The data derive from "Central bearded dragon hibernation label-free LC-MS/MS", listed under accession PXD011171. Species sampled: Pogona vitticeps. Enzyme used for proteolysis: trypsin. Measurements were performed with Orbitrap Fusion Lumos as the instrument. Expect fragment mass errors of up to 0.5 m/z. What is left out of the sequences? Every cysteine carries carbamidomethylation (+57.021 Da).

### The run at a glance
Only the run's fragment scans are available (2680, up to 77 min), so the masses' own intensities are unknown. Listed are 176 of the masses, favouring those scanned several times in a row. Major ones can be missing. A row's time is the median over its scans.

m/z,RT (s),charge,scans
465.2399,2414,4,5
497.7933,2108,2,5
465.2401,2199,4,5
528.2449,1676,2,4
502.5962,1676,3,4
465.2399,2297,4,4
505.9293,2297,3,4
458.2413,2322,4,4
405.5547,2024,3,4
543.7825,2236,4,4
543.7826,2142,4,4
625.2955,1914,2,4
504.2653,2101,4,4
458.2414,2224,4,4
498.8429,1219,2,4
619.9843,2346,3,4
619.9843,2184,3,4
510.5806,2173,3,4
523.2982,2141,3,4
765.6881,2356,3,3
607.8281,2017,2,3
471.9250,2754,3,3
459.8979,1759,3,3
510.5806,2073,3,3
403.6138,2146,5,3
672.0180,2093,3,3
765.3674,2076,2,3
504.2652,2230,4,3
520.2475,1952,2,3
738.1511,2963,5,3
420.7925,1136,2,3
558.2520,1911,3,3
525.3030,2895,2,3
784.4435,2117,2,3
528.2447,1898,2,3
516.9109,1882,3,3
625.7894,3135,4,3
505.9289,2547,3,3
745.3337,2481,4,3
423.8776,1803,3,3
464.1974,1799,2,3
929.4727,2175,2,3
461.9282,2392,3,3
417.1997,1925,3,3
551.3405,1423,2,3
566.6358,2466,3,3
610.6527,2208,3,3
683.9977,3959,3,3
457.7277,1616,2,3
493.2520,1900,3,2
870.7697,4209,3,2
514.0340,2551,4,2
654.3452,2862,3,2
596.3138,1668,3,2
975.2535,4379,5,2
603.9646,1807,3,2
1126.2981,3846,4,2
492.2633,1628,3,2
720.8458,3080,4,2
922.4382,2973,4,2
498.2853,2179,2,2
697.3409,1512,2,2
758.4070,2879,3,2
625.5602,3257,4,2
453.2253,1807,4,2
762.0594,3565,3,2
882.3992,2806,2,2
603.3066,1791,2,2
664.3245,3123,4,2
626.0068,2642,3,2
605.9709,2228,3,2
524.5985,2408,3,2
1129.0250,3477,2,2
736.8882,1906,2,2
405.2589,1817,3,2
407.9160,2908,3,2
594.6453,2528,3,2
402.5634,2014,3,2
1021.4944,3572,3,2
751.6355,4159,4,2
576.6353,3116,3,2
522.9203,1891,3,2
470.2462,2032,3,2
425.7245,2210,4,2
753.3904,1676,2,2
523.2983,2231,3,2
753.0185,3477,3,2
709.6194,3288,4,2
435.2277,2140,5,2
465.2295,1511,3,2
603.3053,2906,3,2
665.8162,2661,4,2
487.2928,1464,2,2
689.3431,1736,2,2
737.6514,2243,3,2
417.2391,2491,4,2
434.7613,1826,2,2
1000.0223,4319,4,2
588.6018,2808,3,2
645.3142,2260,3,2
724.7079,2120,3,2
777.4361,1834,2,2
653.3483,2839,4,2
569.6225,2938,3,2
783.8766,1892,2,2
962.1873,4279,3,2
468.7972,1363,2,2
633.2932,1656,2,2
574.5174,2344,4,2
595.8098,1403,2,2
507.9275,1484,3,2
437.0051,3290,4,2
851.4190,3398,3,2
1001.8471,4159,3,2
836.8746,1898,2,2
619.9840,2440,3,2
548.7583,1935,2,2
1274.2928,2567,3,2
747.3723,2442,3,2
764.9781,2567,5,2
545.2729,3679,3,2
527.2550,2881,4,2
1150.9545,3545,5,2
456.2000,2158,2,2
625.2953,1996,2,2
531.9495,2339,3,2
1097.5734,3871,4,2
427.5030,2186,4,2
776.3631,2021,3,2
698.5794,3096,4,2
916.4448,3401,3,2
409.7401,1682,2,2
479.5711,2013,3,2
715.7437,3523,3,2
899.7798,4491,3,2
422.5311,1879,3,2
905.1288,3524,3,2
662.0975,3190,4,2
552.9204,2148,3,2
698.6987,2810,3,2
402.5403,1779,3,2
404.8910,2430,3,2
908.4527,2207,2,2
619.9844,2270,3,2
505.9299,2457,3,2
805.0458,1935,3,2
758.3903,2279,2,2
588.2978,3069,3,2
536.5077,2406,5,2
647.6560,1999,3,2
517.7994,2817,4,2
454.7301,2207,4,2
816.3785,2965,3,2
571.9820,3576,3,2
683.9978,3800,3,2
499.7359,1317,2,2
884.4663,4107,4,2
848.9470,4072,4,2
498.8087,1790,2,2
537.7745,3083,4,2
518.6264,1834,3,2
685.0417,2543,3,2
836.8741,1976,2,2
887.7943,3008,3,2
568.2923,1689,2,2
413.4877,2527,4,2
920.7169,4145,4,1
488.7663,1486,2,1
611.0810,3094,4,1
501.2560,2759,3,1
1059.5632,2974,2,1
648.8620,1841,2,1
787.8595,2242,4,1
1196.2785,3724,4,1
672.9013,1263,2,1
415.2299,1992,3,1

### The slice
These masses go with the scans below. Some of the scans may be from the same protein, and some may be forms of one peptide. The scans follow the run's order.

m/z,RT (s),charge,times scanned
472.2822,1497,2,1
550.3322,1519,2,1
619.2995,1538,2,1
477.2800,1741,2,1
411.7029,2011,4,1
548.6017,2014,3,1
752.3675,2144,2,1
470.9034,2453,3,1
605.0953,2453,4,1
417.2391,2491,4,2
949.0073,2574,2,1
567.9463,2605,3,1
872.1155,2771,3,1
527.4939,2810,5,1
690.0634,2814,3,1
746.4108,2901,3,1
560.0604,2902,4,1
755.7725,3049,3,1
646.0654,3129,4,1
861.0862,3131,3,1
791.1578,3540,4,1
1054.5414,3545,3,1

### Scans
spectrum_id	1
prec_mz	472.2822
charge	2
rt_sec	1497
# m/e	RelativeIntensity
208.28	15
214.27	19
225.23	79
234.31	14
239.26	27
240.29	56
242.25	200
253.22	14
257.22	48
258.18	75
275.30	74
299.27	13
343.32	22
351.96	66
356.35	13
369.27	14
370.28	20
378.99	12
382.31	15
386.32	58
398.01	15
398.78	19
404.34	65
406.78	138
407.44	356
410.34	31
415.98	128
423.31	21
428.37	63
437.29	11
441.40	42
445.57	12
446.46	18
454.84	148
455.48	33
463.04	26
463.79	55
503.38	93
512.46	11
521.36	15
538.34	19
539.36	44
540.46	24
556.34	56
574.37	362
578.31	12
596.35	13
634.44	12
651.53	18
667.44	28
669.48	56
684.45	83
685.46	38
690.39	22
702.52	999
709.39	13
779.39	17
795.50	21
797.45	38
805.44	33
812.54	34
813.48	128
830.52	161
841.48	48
Assignments: y2 +QK = 275.30, y3 +E = 404.34, y4 +V = 503.38, y5 +A = 574.37, y6 +K = 702.52, y7 +Q = 830.52, y7^2+ = 415.98, b2 +IQ = 242.25, b3 +K = 370.28, b4 +A = 441.40, b5 +V = 540.46, b6 +E = 669.48, b7 +Q = 797.45, y2-H2O = 257.22, y2-NH3 = 258.18, y3-H2O = 386.32, y5-H2O = 556.34, y6-H2O = 684.45, y7-H2O = 812.54, y7-NH3 = 813.48, y7-H2O^2+ = 406.78, b2-NH3 = 225.23, b4-H2O = 423.31
Peptide: IQKAVEQK
Confidence in the match: high, 99%

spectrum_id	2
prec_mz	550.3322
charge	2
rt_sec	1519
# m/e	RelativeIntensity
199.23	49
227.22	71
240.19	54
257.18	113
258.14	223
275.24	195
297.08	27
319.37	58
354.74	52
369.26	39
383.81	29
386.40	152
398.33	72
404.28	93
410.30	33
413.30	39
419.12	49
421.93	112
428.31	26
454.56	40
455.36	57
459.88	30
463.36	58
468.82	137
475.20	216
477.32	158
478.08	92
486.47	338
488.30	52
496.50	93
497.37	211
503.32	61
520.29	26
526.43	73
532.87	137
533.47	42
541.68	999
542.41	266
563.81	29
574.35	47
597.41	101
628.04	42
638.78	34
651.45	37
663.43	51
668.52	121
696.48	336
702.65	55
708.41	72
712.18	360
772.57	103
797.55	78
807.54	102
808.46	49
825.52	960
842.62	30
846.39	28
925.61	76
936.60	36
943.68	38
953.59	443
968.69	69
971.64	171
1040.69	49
Compared with scan 1, the neutral mass is about 156.10 Da heavier. Recurring here: scan 1's y2, y3, y4 and y5. Moved by the same mass: scan 1's b2 to 398.33 (b3 here), b3 to 526.43 (b4 here), b4 to 597.41 (b5 here), b5 to 696.48 (b6 here), b6 to 825.52 (b7 here).
Assignments: y2 +QK = 275.24, y3 +E = 404.28, y4 +V = 503.32, y5 +A = 574.35, y8 +IQK = 943.68, b3 +RIQ = 398.33, b4 +K = 526.43, b5 +A = 597.41, b6 +V = 696.48, b7 +E = 825.52, b8 +Q = 953.59, b8^2+ = 477.32, y2-H2O = 257.18, y2-NH3 = 258.14, b7-H2O = 807.54, b8-NH3 = 936.60, a6 = 668.52, a7 = 797.55, p-H2O^2+ = 541.68
Peptide: RIQKAVEQK
Confidence in the match: high, 99%

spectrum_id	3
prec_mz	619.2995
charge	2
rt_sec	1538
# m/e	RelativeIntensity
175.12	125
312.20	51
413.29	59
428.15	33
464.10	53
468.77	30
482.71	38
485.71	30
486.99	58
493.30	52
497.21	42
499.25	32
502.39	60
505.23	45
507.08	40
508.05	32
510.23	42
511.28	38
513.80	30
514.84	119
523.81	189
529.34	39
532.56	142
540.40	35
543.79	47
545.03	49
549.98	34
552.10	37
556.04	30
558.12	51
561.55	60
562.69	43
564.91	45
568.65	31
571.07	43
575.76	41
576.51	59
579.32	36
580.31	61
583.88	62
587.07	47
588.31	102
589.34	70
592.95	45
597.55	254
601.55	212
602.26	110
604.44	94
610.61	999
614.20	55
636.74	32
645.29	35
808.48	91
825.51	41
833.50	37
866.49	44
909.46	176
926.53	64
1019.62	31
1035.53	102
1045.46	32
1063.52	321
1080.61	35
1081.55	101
Assignments: y4 = 561.55, y6 +YT = 825.51, y7 +T = 926.53, b3 +SSH = 312.20, b7 = 833.50, y5-NH3 = 645.29, y6-NH3 = 808.48, y7-NH3 = 909.46, a9 = 1035.53, y1 or b2 = 175.12, y8^2+ or b9^2+ = 532.56, y8 or b9 = 1063.52, p-H2O^2+ = 610.61
Peptide: SSHTYTRTER
Confidence in the match: high, 99%

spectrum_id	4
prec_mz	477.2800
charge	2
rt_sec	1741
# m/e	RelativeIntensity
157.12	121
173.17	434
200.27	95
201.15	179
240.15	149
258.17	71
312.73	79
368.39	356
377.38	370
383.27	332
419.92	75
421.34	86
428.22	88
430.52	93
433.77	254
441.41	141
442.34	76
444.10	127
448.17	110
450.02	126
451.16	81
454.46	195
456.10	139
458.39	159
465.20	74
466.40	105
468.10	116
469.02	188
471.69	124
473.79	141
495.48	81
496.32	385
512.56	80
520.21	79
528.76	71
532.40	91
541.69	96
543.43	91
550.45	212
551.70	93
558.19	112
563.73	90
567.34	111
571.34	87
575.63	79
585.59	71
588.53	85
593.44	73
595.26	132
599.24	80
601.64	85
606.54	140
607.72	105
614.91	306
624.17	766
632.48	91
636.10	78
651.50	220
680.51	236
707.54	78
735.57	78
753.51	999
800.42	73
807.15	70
Assignments: y3 +HAR = 383.27, y4 +I = 496.32, y5^2+ +K = 312.73, y6 +E = 753.51, y6^2+ = 377.38, y7^2+ +I = 433.77, b2 +SI = 201.15, b4 +EK = 458.39, b5 +I = 571.34, y1-H2O = 157.12, y6-H2O = 735.57, y6-H2O^2+ = 368.39, a2 = 173.17, a5 = 543.43
Peptide: SIEKIHAR
Confidence in the match: high, 99%

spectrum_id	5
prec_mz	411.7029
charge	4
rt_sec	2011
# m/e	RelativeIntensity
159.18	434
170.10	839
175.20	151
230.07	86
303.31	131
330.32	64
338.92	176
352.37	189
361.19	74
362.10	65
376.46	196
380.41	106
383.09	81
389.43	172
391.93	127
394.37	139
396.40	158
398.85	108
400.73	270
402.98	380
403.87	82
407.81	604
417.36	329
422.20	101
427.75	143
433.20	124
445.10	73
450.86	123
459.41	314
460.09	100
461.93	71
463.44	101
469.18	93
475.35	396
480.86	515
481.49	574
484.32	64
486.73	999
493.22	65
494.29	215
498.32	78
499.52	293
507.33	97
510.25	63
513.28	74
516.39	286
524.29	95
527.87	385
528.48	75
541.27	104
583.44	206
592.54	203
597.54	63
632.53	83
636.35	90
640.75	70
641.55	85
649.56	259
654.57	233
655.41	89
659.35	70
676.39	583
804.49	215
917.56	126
Assignments: y1 +R = 175.20, y2 +K = 303.31, y3 +N = 417.36, y4 +V = 516.39, y5 +C = 676.39, y5^2+ = 338.92, y6 +K = 804.49, y6^2+ = 402.98, y7 +L = 917.56, y7^2+ = 459.41, y8^2+ +H = 527.87, y8^3+ = 352.37, y9^2+ +E = 592.54, y10^2+ +N = 649.56, y11^3+ +C = 486.73, y4-H2O = 498.32, y5-NH3 = 659.35, a3 = 433.20, imm(W) = 159.18
Peptide: WCNEHLKCVNKR
Confidence in the match: high, 99%

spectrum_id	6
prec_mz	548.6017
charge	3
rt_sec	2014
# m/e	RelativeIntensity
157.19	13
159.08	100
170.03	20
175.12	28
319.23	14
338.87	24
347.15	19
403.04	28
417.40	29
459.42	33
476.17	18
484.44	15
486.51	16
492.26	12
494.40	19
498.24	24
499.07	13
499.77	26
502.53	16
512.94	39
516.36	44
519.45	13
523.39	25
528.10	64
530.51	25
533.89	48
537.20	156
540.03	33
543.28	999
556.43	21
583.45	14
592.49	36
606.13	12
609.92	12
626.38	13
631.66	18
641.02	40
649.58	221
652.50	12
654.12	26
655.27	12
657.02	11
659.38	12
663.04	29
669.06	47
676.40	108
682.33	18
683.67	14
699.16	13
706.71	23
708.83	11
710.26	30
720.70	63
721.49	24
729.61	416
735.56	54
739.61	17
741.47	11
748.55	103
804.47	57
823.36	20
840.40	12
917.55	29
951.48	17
The same neutral mass as scan 5, in a different charge state and at about the same time. Shared peaks include that scan's y4, y5, y5^2+, y6, y7, y7^2+, y9^2+ and y10^2+.
Assignments: y1 +R = 175.12, y3 +NK = 417.40, y4 +V = 516.36, y5 +C = 676.40, y5^2+ = 338.87, y6 +K = 804.47, y7 +L = 917.55, y7^2+ = 459.42, y9^2+ +EH = 592.49, y10^2+ +N = 649.58, y11^2+ +C = 729.61, b6 = 840.40, b11^2+ = 735.56, b5-NH3 = 710.26, b6-NH3 = 823.36, imm(W) = 159.08
Peptide: WCNEHLKCVNKR
Confidence in the match: high, 99%

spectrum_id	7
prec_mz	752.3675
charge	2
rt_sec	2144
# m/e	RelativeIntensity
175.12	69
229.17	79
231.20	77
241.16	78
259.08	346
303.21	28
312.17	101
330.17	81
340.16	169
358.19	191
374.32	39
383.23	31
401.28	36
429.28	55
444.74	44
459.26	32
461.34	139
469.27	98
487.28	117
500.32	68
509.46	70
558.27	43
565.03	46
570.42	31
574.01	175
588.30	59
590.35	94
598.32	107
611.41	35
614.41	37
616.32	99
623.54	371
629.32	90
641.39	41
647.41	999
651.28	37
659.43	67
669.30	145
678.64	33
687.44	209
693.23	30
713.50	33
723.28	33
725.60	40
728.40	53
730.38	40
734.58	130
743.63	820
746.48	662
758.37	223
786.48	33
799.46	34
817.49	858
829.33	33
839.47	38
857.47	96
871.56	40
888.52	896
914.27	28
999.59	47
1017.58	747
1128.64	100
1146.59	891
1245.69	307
Assignments: y1 +R = 175.12, y2 +K = 303.21, y3 +A = 374.32, y4 +S = 461.34, y5 +E = 590.35, y6 +G = 647.41, y7 +V = 746.48, y8 +A = 817.49, y9 +A = 888.52, y9^2+ = 444.74, y10 +E = 1017.58, y10^2+ = 509.46, y11 +E = 1146.59, y11^2+ = 574.01, y12 +V = 1245.69, y12^2+ = 623.54, b2 +EE = 259.08, b3 +V = 358.19, b4 +E = 487.28, b5 +E = 616.32, b6 +A = 687.44, b7 +A = 758.37, b8 +V = 857.47, y6-H2O = 629.32, y7-H2O = 728.40, y8-H2O = 799.46, y9-NH3 = 871.56, y10-H2O = 999.59, y11-H2O = 1128.64, y12-H2O^2+ = 614.41, b2-H2O = 241.16, b3-H2O = 340.16, b4-H2O = 469.27, b5-H2O = 598.32, b6-H2O = 669.30, b8-H2O = 839.47, a2 = 231.20, a3 = 330.17, a4 = 459.26, a5 = 588.30, a6 = 659.43, a7 = 730.38, p-H2O^2+ = 743.63
Peptide: EEVEEAAVGESAKR
Confidence in the match: high, 99%

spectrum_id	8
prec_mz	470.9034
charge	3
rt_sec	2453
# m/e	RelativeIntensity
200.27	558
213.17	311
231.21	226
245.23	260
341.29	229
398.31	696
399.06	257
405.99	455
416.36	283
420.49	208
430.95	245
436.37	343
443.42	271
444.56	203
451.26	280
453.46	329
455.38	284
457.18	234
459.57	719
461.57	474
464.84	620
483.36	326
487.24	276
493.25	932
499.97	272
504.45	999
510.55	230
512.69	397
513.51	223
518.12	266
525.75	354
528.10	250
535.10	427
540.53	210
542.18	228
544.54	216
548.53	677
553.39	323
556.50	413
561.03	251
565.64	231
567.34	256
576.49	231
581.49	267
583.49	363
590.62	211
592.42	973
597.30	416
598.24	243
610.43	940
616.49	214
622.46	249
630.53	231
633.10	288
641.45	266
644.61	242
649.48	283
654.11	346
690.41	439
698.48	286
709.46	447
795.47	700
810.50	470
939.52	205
Assignments: y3 +QLR = 416.36, y4 +H = 553.39, y5 +G = 610.43, y6 +V = 709.46, y7 +T = 810.50, y7^2+ = 405.99, y8 +E = 939.52, y9^2+ +E = 535.10, y3-H2O = 398.31, a2 = 200.27, y10^2+ or y5-H2O = 592.42
Peptide: NLDEETVGHQLR
Confidence in the match: high, 99%

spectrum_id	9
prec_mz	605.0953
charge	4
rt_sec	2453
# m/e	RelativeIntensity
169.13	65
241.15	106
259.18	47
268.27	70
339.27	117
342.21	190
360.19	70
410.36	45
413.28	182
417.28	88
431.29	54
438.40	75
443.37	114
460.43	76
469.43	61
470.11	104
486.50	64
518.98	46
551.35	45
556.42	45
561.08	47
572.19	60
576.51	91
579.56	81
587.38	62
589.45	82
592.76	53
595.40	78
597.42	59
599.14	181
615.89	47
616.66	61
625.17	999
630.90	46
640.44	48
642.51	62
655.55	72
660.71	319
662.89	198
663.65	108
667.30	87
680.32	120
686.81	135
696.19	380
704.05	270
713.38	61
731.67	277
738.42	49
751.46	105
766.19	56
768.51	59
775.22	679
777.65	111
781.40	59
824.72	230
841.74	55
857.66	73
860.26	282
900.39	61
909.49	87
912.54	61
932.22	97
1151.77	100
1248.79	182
Assignments: no ion series assigned
Peptide: no peptide assigned

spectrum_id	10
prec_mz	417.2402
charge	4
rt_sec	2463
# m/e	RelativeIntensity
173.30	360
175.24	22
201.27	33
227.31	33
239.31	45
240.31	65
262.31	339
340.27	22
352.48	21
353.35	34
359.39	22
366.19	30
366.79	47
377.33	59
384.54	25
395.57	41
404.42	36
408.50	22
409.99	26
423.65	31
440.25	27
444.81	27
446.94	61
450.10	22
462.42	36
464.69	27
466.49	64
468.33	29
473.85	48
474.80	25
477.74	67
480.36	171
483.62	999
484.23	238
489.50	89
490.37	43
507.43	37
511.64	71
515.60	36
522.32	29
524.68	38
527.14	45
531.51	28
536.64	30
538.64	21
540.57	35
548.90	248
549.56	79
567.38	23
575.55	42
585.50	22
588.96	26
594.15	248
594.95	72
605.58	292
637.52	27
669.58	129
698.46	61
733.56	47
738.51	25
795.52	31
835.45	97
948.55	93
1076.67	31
Assignments: y1 +R = 175.24, y2 +S = 262.31, y3 +D = 377.33, y7^2+ = 444.81, y8^2+ +A = 480.36, y9^2+ +H = 548.90, y10^2+ +I = 605.58, y11^2+ +K = 669.58, y12^2+ +Q = 733.56, y12^3+ = 489.50, b2 +SI = 201.27, b10^2+ = 588.96, b4-NH3 = 440.25, a2 = 173.30
Peptide: SIQKIHAREILDSR
Confidence in the match: high, 99%

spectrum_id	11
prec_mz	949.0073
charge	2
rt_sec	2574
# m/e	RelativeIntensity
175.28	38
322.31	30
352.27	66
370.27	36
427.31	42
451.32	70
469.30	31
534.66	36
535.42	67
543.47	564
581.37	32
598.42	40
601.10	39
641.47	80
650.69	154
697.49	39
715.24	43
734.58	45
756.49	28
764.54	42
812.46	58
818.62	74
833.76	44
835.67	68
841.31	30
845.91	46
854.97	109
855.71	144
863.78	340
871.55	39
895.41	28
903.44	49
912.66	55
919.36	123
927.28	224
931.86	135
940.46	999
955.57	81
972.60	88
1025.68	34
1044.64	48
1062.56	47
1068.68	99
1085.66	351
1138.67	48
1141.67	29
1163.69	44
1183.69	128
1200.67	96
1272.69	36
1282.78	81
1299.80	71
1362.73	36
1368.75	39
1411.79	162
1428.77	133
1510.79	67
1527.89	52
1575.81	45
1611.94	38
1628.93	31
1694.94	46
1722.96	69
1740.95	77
Assignments: y1 +R = 175.28, y2 +F = 322.31, y4 +GR = 535.42, y6 +AK = 734.58, y7 +T = 835.67, y8 +H = 972.60, y9 +L = 1085.66, y9^2+ = 543.47, y10 +D = 1200.67, y10^2+ = 601.10, y11 +V = 1299.80, y11^2+ = 650.69, y12 +E = 1428.77, y13 +V = 1527.89, y13^2+ = 764.54, y14 +T = 1628.93, y15^2+ +P = 863.78, b4 = 370.27, b5 +V = 469.30, b6 +E = 598.42, b7 +V = 697.49, b8 +D = 812.46, b10 +LH = 1062.56, b11 +T = 1163.69, b13 +AK = 1362.73, b15 +GR = 1575.81, b16 +F = 1722.96, y8-NH3 = 955.57, y9-NH3 = 1068.68, y10-NH3 = 1183.69, y11-NH3 = 1282.78, y12-NH3 = 1411.79, y13-NH3 = 1510.79, y14-NH3 = 1611.94, b4-H2O = 352.27, b5-H2O = 451.32, b6-NH3 = 581.37, b10-H2O = 1044.64, a16 = 1694.94, p-H2O^2+ = 940.46
Peptide: GNPTVEVDLHTAKGRFR
Confidence in the match: high, 99%

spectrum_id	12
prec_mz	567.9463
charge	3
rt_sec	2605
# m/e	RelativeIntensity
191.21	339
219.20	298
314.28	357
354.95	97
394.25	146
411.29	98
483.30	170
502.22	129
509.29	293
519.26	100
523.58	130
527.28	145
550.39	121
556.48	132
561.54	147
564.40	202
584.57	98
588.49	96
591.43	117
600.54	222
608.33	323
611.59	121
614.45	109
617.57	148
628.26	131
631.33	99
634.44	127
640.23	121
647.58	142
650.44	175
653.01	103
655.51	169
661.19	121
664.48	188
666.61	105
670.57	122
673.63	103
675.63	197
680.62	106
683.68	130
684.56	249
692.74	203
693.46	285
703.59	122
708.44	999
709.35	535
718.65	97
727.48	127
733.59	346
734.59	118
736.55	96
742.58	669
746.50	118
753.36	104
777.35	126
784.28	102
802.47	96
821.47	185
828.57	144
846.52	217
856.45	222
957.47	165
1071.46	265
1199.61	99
Assignments: y3 +CSK = 394.25, y4 +D = 509.29, y5 +V = 608.33, y6 +T = 709.35, y7 +F = 856.45, y8 +T = 957.47, y9 +N = 1071.46, y10 +K = 1199.61, y10^2+ = 600.54, y11^2+ +Q = 664.48, y13^2+ +VG = 742.58, b2 +AF = 219.20, b6 = 631.33, b8 +NT = 846.52, y13-H2O^2+ = 733.59, b7-H2O = 727.48, b11-H2O^2+ = 588.49, a2 = 191.21
Peptide: AFVGQKNTFTVDCSK
Confidence in the match: high, 99%

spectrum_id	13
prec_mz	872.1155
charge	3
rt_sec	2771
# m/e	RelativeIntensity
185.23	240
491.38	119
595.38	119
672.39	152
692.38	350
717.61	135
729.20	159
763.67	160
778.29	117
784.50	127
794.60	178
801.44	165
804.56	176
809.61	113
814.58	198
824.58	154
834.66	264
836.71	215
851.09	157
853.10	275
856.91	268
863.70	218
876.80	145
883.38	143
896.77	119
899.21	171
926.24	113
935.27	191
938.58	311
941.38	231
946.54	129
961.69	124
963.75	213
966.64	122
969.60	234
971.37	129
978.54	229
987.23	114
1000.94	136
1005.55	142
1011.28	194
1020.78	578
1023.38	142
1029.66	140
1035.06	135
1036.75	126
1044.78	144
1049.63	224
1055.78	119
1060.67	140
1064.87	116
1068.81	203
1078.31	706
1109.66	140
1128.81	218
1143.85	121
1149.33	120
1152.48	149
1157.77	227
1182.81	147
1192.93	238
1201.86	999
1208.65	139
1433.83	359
Assignments: y4 = 491.38, y8 = 946.54, y9 +Y = 1109.66, y10 +V = 1208.65, y12 +PK = 1433.83, y12^2+ = 717.61, y14^2+ +GH = 814.58, y17^2+ +GAL = 935.27, y18^2+ +G = 963.75, y20^2+ +GG = 1020.78, y21^2+ +D = 1078.31, y23^2+ +SC = 1201.86, a2 = 185.23
Peptide: VISCDGGGGALGHPKVYINLDKDTK
Confidence in the match: high, 99%

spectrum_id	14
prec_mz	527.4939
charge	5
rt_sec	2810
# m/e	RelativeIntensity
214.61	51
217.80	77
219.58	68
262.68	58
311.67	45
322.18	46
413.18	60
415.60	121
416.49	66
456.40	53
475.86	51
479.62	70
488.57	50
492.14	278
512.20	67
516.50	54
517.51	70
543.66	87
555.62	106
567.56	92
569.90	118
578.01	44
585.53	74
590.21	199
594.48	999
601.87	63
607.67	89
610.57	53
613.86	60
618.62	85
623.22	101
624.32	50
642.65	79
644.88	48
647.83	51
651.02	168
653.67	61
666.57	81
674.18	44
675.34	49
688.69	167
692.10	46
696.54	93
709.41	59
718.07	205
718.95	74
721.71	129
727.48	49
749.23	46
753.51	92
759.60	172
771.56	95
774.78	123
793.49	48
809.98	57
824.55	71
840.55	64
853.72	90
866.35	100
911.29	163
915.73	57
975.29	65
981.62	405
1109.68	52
Assignments: y5 = 415.60, y6 +K = 543.66, y7 +V = 642.65, y8 +E = 771.56, y10 +PI = 981.62, y14^2+ = 718.07, y15^2+ +L = 774.78, y17^2+ +SA = 853.72, y18^2+ +D = 911.29, y19^2+ +K = 975.29, b4-NH3 = 456.40, y11^2+ or b5-NH3 = 555.62, y8-H2O or y22-H2O^3+ = 753.51, y22^3+ or b21^3+ = 759.60
Peptide: FNPNVLKDSALSTHKPIEVKGPGGK
Confidence in the match: high, 99%

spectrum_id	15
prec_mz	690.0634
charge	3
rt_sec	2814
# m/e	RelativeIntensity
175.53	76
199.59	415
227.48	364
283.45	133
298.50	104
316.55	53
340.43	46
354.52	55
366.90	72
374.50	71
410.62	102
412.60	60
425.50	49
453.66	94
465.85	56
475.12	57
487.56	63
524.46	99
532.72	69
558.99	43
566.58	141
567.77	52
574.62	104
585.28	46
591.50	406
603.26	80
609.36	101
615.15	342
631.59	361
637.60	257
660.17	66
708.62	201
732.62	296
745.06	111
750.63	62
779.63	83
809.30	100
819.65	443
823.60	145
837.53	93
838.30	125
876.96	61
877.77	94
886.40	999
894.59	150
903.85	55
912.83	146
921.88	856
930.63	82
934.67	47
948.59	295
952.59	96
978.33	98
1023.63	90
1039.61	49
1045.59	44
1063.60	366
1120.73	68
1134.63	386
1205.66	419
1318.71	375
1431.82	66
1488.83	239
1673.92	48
Assignments: no ion series assigned
Peptide: unassigned

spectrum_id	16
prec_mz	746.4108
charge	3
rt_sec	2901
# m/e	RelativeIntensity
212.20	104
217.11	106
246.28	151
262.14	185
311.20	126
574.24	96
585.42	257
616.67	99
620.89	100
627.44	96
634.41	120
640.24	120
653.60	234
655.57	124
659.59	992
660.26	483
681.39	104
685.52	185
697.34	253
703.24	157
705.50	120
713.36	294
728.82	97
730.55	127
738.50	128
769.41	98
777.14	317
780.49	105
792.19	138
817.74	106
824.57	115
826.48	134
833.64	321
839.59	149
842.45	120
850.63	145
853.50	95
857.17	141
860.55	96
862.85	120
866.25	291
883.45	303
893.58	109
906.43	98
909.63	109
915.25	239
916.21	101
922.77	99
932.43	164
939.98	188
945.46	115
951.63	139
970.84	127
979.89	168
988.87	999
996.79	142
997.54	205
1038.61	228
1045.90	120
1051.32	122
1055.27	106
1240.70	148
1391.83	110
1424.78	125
Relative to scan 14, this peptide measures about 396.22 Da lighter. Shifted by that mass, divided by the ion's charge: scan 14's y7 to 246.28 (y2 here), y10 to 585.42 (y5 here), y17^2+ to 655.57 (y12^2+ here), y19^2+ to 777.14 (y14^2+ here).
Assignments: y2 +VK = 246.28, y5 +PIE = 585.42, y7 +HK = 850.63, y8 +T = 951.63, y9 +S = 1038.61, y12^2+ +SAL = 655.57, y13 +D = 1424.78, y14^2+ +K = 777.14, y15^2+ +L = 833.64, y16^2+ +V = 883.45, y17^2+ +N = 939.98, y18^2+ +P = 988.87, y18^3+ = 659.59, b2 +FN = 262.14, b18^2+ = 996.79, y15-H2O^2+ = 824.57, b9-H2O = 997.54, b13-H2O^2+ or b6 = 685.52, y6 or y13^2+ = 713.36, y19^2+ or b19^2+ = 1045.90
Peptide: FNPNVLKDSALSTHKPIEVK
Confidence in the match: high, 99%

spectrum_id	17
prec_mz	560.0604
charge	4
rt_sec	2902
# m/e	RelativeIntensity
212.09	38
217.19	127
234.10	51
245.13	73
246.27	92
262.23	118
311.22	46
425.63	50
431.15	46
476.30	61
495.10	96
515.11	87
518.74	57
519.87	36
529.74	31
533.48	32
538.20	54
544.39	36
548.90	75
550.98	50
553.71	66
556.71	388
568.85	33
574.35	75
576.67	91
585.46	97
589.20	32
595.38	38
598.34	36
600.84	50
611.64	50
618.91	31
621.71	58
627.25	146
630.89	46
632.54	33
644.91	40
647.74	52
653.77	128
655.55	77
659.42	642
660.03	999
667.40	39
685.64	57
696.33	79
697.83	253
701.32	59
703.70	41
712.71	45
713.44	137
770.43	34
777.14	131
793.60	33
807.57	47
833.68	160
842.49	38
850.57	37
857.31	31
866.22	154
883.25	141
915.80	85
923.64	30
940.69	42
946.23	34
The same neutral mass as scan 16, at another charge and at about the same time. Recurring here: scan 16's y2, y5, y7, y12^2+, y14^2+, y15^2+, y16^2+ and y18^3+.
Assignments: y2 +VK = 246.27, y5 +PIE = 585.46, y6 +K = 713.44, y7 +H = 850.57, y10^2+ +LST = 576.67, y12^2+ +SA = 655.55, y14^2+ +KD = 777.14, y15^2+ +L = 833.68, y16^2+ +V = 883.25, y17^3+ +N = 627.25, y18^3+ +P = 659.42, b2 +FN = 262.23, b6-H2O = 667.40, y19^3+ or b19^3+ = 697.83
Peptide: FNPNVLKDSALSTHKPIEVK
Confidence in the match: high, 99%

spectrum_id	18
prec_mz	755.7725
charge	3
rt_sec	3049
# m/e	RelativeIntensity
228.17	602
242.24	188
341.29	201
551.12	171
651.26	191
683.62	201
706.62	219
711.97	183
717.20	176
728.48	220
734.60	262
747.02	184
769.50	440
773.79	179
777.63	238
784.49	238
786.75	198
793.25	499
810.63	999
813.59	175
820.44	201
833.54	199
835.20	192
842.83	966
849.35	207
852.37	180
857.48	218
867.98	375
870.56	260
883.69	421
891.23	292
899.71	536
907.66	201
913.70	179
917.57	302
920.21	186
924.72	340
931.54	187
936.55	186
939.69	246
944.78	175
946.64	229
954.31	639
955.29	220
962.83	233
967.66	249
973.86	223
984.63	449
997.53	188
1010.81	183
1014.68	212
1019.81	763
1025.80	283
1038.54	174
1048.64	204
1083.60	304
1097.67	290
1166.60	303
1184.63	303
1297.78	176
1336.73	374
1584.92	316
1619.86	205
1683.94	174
Assignments: y6 = 769.50, y7 +N = 883.69, y8 +T = 984.63, y10 +TV = 1184.63, y11 +L = 1297.78, y14 +GDD = 1584.92, y14^2+ = 793.25, y15 +V = 1683.94, y15^2+ = 842.83, y18^2+ +IQI = 1019.81, b2 +VQ = 228.17, b3 +I = 341.29, b17^2+ = 939.69, y8-NH3 = 967.66, y15-H2O^2+ = 833.54, y18-H2O^2+ = 1010.81, y9 or y19^2+ = 1083.60
Peptide: VQIQIVGDDLTVTNPKRIQK
Confidence in the match: high, 99%

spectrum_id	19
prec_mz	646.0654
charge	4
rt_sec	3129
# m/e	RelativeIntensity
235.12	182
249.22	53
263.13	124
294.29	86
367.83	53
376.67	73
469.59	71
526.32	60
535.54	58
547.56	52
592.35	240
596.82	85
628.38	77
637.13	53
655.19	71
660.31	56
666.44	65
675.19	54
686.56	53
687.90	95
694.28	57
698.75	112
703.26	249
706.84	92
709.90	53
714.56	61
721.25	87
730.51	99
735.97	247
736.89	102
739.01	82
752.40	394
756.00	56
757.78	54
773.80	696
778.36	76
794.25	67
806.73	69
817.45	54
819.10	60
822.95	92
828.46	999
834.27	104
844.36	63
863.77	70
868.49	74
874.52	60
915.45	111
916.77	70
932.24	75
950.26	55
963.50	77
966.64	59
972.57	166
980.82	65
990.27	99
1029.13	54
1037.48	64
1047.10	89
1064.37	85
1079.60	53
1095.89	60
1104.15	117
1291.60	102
Assignments: y2 +FK = 294.29, y5 +GLQ = 592.35, y6 +C = 752.40, y6^2+ = 376.67, y7 +Y = 915.45, y8 +G = 972.57, y15^2+ = 868.49, y17^2+ +DK = 990.27, y20^3+ +INL = 773.80, b2 +VY = 263.13, b11 = 1291.60, b15^2+ = 834.27, y18-H2O^2+ = 1037.48, a2 = 235.12, b7-H2O or y21^3+ = 828.46
Peptide: VYINLDKDTKTGTCGYCGLQFK
Confidence in the match: high, 99%

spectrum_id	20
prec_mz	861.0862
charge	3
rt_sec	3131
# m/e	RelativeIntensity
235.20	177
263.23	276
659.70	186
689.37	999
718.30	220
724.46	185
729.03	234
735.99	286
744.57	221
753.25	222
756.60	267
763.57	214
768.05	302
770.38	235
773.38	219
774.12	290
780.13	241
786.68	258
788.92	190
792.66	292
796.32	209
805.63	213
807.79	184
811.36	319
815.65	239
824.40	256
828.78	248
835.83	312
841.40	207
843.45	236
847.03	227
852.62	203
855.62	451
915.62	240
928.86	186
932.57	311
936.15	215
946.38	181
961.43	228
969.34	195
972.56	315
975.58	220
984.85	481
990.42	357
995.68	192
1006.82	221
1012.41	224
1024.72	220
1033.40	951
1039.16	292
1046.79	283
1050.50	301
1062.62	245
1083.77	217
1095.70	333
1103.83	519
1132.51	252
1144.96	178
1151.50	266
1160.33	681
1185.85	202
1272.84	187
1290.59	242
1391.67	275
Same neutral mass as scan 19, in a different charge state and at about the same time. The peaks in common include scan 19's b2, y8, y17^2+ and y20^3+.
Assignments: y8 = 972.56, y9 +C = 1132.51, y11 +GT = 1290.59, y12 +T = 1391.67, y14^2+ +TK = 811.36, y16^2+ +KD = 932.57, y17^2+ +D = 990.42, y18^2+ +L = 1046.79, y19^2+ +N = 1103.83, y20^2+ +I = 1160.33, y20^3+ = 774.12, b2 +VY = 263.23, b6 = 718.30, b8 +KD = 961.43, b9 +T = 1062.62, b14^2+ = 805.63, b17^2+ +GYC = 995.68, b20^2+ +GLQ = 1144.96, b20^3+ = 763.57, a2 = 235.20, y7 or b16^2+ = 915.62
Peptide: VYINLDKDTKTGTCGYCGLQFK
Confidence in the match: high, 99%

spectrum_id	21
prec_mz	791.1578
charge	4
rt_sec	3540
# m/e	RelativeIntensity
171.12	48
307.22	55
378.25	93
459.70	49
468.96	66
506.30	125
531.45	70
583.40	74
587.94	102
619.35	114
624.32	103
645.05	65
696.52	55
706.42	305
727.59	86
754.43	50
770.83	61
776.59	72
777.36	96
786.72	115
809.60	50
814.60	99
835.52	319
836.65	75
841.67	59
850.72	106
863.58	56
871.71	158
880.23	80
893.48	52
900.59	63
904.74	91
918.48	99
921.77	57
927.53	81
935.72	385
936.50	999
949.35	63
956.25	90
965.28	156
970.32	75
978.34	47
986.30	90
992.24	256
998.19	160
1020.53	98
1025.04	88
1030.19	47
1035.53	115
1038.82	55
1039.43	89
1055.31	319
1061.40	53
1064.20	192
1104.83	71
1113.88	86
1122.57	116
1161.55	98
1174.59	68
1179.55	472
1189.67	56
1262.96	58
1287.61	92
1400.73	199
Assignments: y2 +CK = 307.22, y3 +A = 378.25, y4 +Q = 506.30, y5 +I = 619.35, y6 +S = 706.42, y7 +E = 835.52, y8 +T = 936.50, y8^2+ = 468.96, y9 +V = 1035.53, y10 +S = 1122.57, y11 +G = 1179.55, y26^3+ = 998.19, b2 +AV = 171.12, b9 = 1061.40, b9^2+ = 531.45, b10 +L = 1174.59, b10^2+ = 587.94, b11 +L = 1287.61, b12 +L = 1400.73, b14^2+ +KV = 814.60, b15^2+ +N = 871.71, b16^2+ +Q = 935.72, b16^3+ = 624.32, b17^2+ +I = 992.24, b18^2+ +G = 1020.53, b19^2+ +S = 1064.20, b20^2+ +V = 1113.88, y8-H2O = 918.48, y11-H2O = 1161.55, b19-H2O^2+ = 1055.31, y7 isotope = 836.65
Peptide: AVEQKACNCLLLKVNQIGSVTESIQACK
Confidence in the match: high, 99%

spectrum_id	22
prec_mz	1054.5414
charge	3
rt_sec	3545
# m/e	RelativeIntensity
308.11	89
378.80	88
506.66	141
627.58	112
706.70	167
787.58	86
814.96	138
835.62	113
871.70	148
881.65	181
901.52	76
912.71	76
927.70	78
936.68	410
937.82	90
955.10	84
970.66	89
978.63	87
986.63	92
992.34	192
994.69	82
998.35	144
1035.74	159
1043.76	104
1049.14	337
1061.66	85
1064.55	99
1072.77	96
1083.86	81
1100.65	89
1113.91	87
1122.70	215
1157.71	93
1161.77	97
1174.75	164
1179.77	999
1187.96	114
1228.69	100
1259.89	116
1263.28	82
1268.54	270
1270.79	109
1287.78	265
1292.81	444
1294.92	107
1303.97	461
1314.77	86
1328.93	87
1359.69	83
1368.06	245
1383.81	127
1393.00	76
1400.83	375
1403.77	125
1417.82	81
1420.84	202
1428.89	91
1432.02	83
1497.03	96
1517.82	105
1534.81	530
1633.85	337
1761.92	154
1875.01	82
The same neutral mass as scan 21, in a different charge state and at about the same time. Recurring here: that scan's b19^2+, b20^2+, y6, y7, y8, y9, y10 and y11.
Assignments: y6 = 706.70, y7 +E = 835.62, y8 +T = 936.68, y9 +V = 1035.74, y10 +S = 1122.70, y11 +G = 1179.77, y12 +I = 1292.81, y13 +Q = 1420.84, y14 +N = 1534.81, y15 +V = 1633.85, y16 +K = 1761.92, y16^2+ = 881.65, y17 +L = 1875.01, y18^2+ +L = 994.69, y22^2+ = 1268.54, y23^2+ +A = 1303.97, y24^2+ +K = 1368.06, y25^2+ +Q = 1432.02, y25^3+ = 955.10, b6 = 627.58, b7 +C = 787.58, b8 +N = 901.52, b9 +C = 1061.66, b10 +L = 1174.75, b11 +L = 1287.78, b12 +L = 1400.83, b15^2+ +KVN = 871.70, b17^2+ +QI = 992.34, b19^2+ +GS = 1064.55, b20^2+ +V = 1113.91, b22^2+ +TE = 1228.69, b24^2+ +SI = 1328.93, b25^2+ +Q = 1393.00, y11-H2O = 1161.77, y13-NH3 = 1403.77, y23-H2O^2+ = 1294.92, b10-NH3 = 1157.71, b11-NH3 = 1270.79, b23-H2O^2+ = 1263.28, b12-NH3 or b25-H2O^2+ = 1383.81, y8 isotope = 937.82
Peptide: AVEQKACNCLLLKVNQIGSVTESIQACK
Confidence in the match: high, 99%

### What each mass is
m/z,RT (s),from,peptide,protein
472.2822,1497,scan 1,IQKAVEQK,ENO3
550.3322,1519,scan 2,RIQKAVEQK,ENO3
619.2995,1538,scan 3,SSHTYTRTER,FLNC
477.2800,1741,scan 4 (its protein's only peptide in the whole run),SIEKIHAR,ENO2 (rests on one peptide)
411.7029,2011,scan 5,WCNEHLKCVNKR,FLNC
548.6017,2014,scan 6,WCNEHLKCVNKR,FLNC
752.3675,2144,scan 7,EEVEEAAVGESAKR,SRL
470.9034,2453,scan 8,NLDEETVGHQLR,PPP1R12B
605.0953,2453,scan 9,unknown,-
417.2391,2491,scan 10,SIQKIHAREILDSR,ENO3
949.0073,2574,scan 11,GNPTVEVDLHTAKGRFR,ENO3
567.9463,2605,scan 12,AFVGQKNTFTVDCSK,FLNC
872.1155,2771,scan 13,VISCDGGGGALGHPKVYINLDKDTK,NDUFS6
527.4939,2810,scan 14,FNPNVLKDSALSTHKPIEVKGPGGK,LDB3
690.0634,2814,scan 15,unknown,-
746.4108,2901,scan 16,FNPNVLKDSALSTHKPIEVK,LDB3
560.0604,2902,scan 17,FNPNVLKDSALSTHKPIEVK,LDB3
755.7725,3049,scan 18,VQIQIVGDDLTVTNPKRIQK,ENO3
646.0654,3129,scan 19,VYINLDKDTKTGTCGYCGLQFK,NDUFS6
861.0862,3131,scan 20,VYINLDKDTKTGTCGYCGLQFK,NDUFS6
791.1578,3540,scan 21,AVEQKACNCLLLKVNQIGSVTESIQACK,ENO3
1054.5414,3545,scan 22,AVEQKACNCLLLKVNQIGSVTESIQACK,ENO3

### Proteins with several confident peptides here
- Scans 1, 2, 10, 11, 18, 21 and 22: 6 peptides of Beta-enolase (ENO3, A0ABM5EJR9). These scans cover residues 2-32 and 311-358 of its 434 residues.
- Scans 3, 5, 6 and 12: 3 peptides of Filamin-C isoform X1 (FLNC, A0ABM5GLI9). These scans cover residues 48-59, 2185-2194 and 2656-2670 of its 2733 residues.
- Scans 13, 19 and 20: 2 peptides of NADH dehydrogenase [ubiquinone] iron-sulfur protein 6, mitochondrial (NDUFS6, A0A6J0TWA4). These scans cover residues 92-128 of its 133 residues.
- Scans 14, 16 and 17: 2 peptides of LIM domain-binding protein 3 isoform X5 (LDB3, A0A6J0UQT4). These scans cover residues 122-146 of its 740 residues.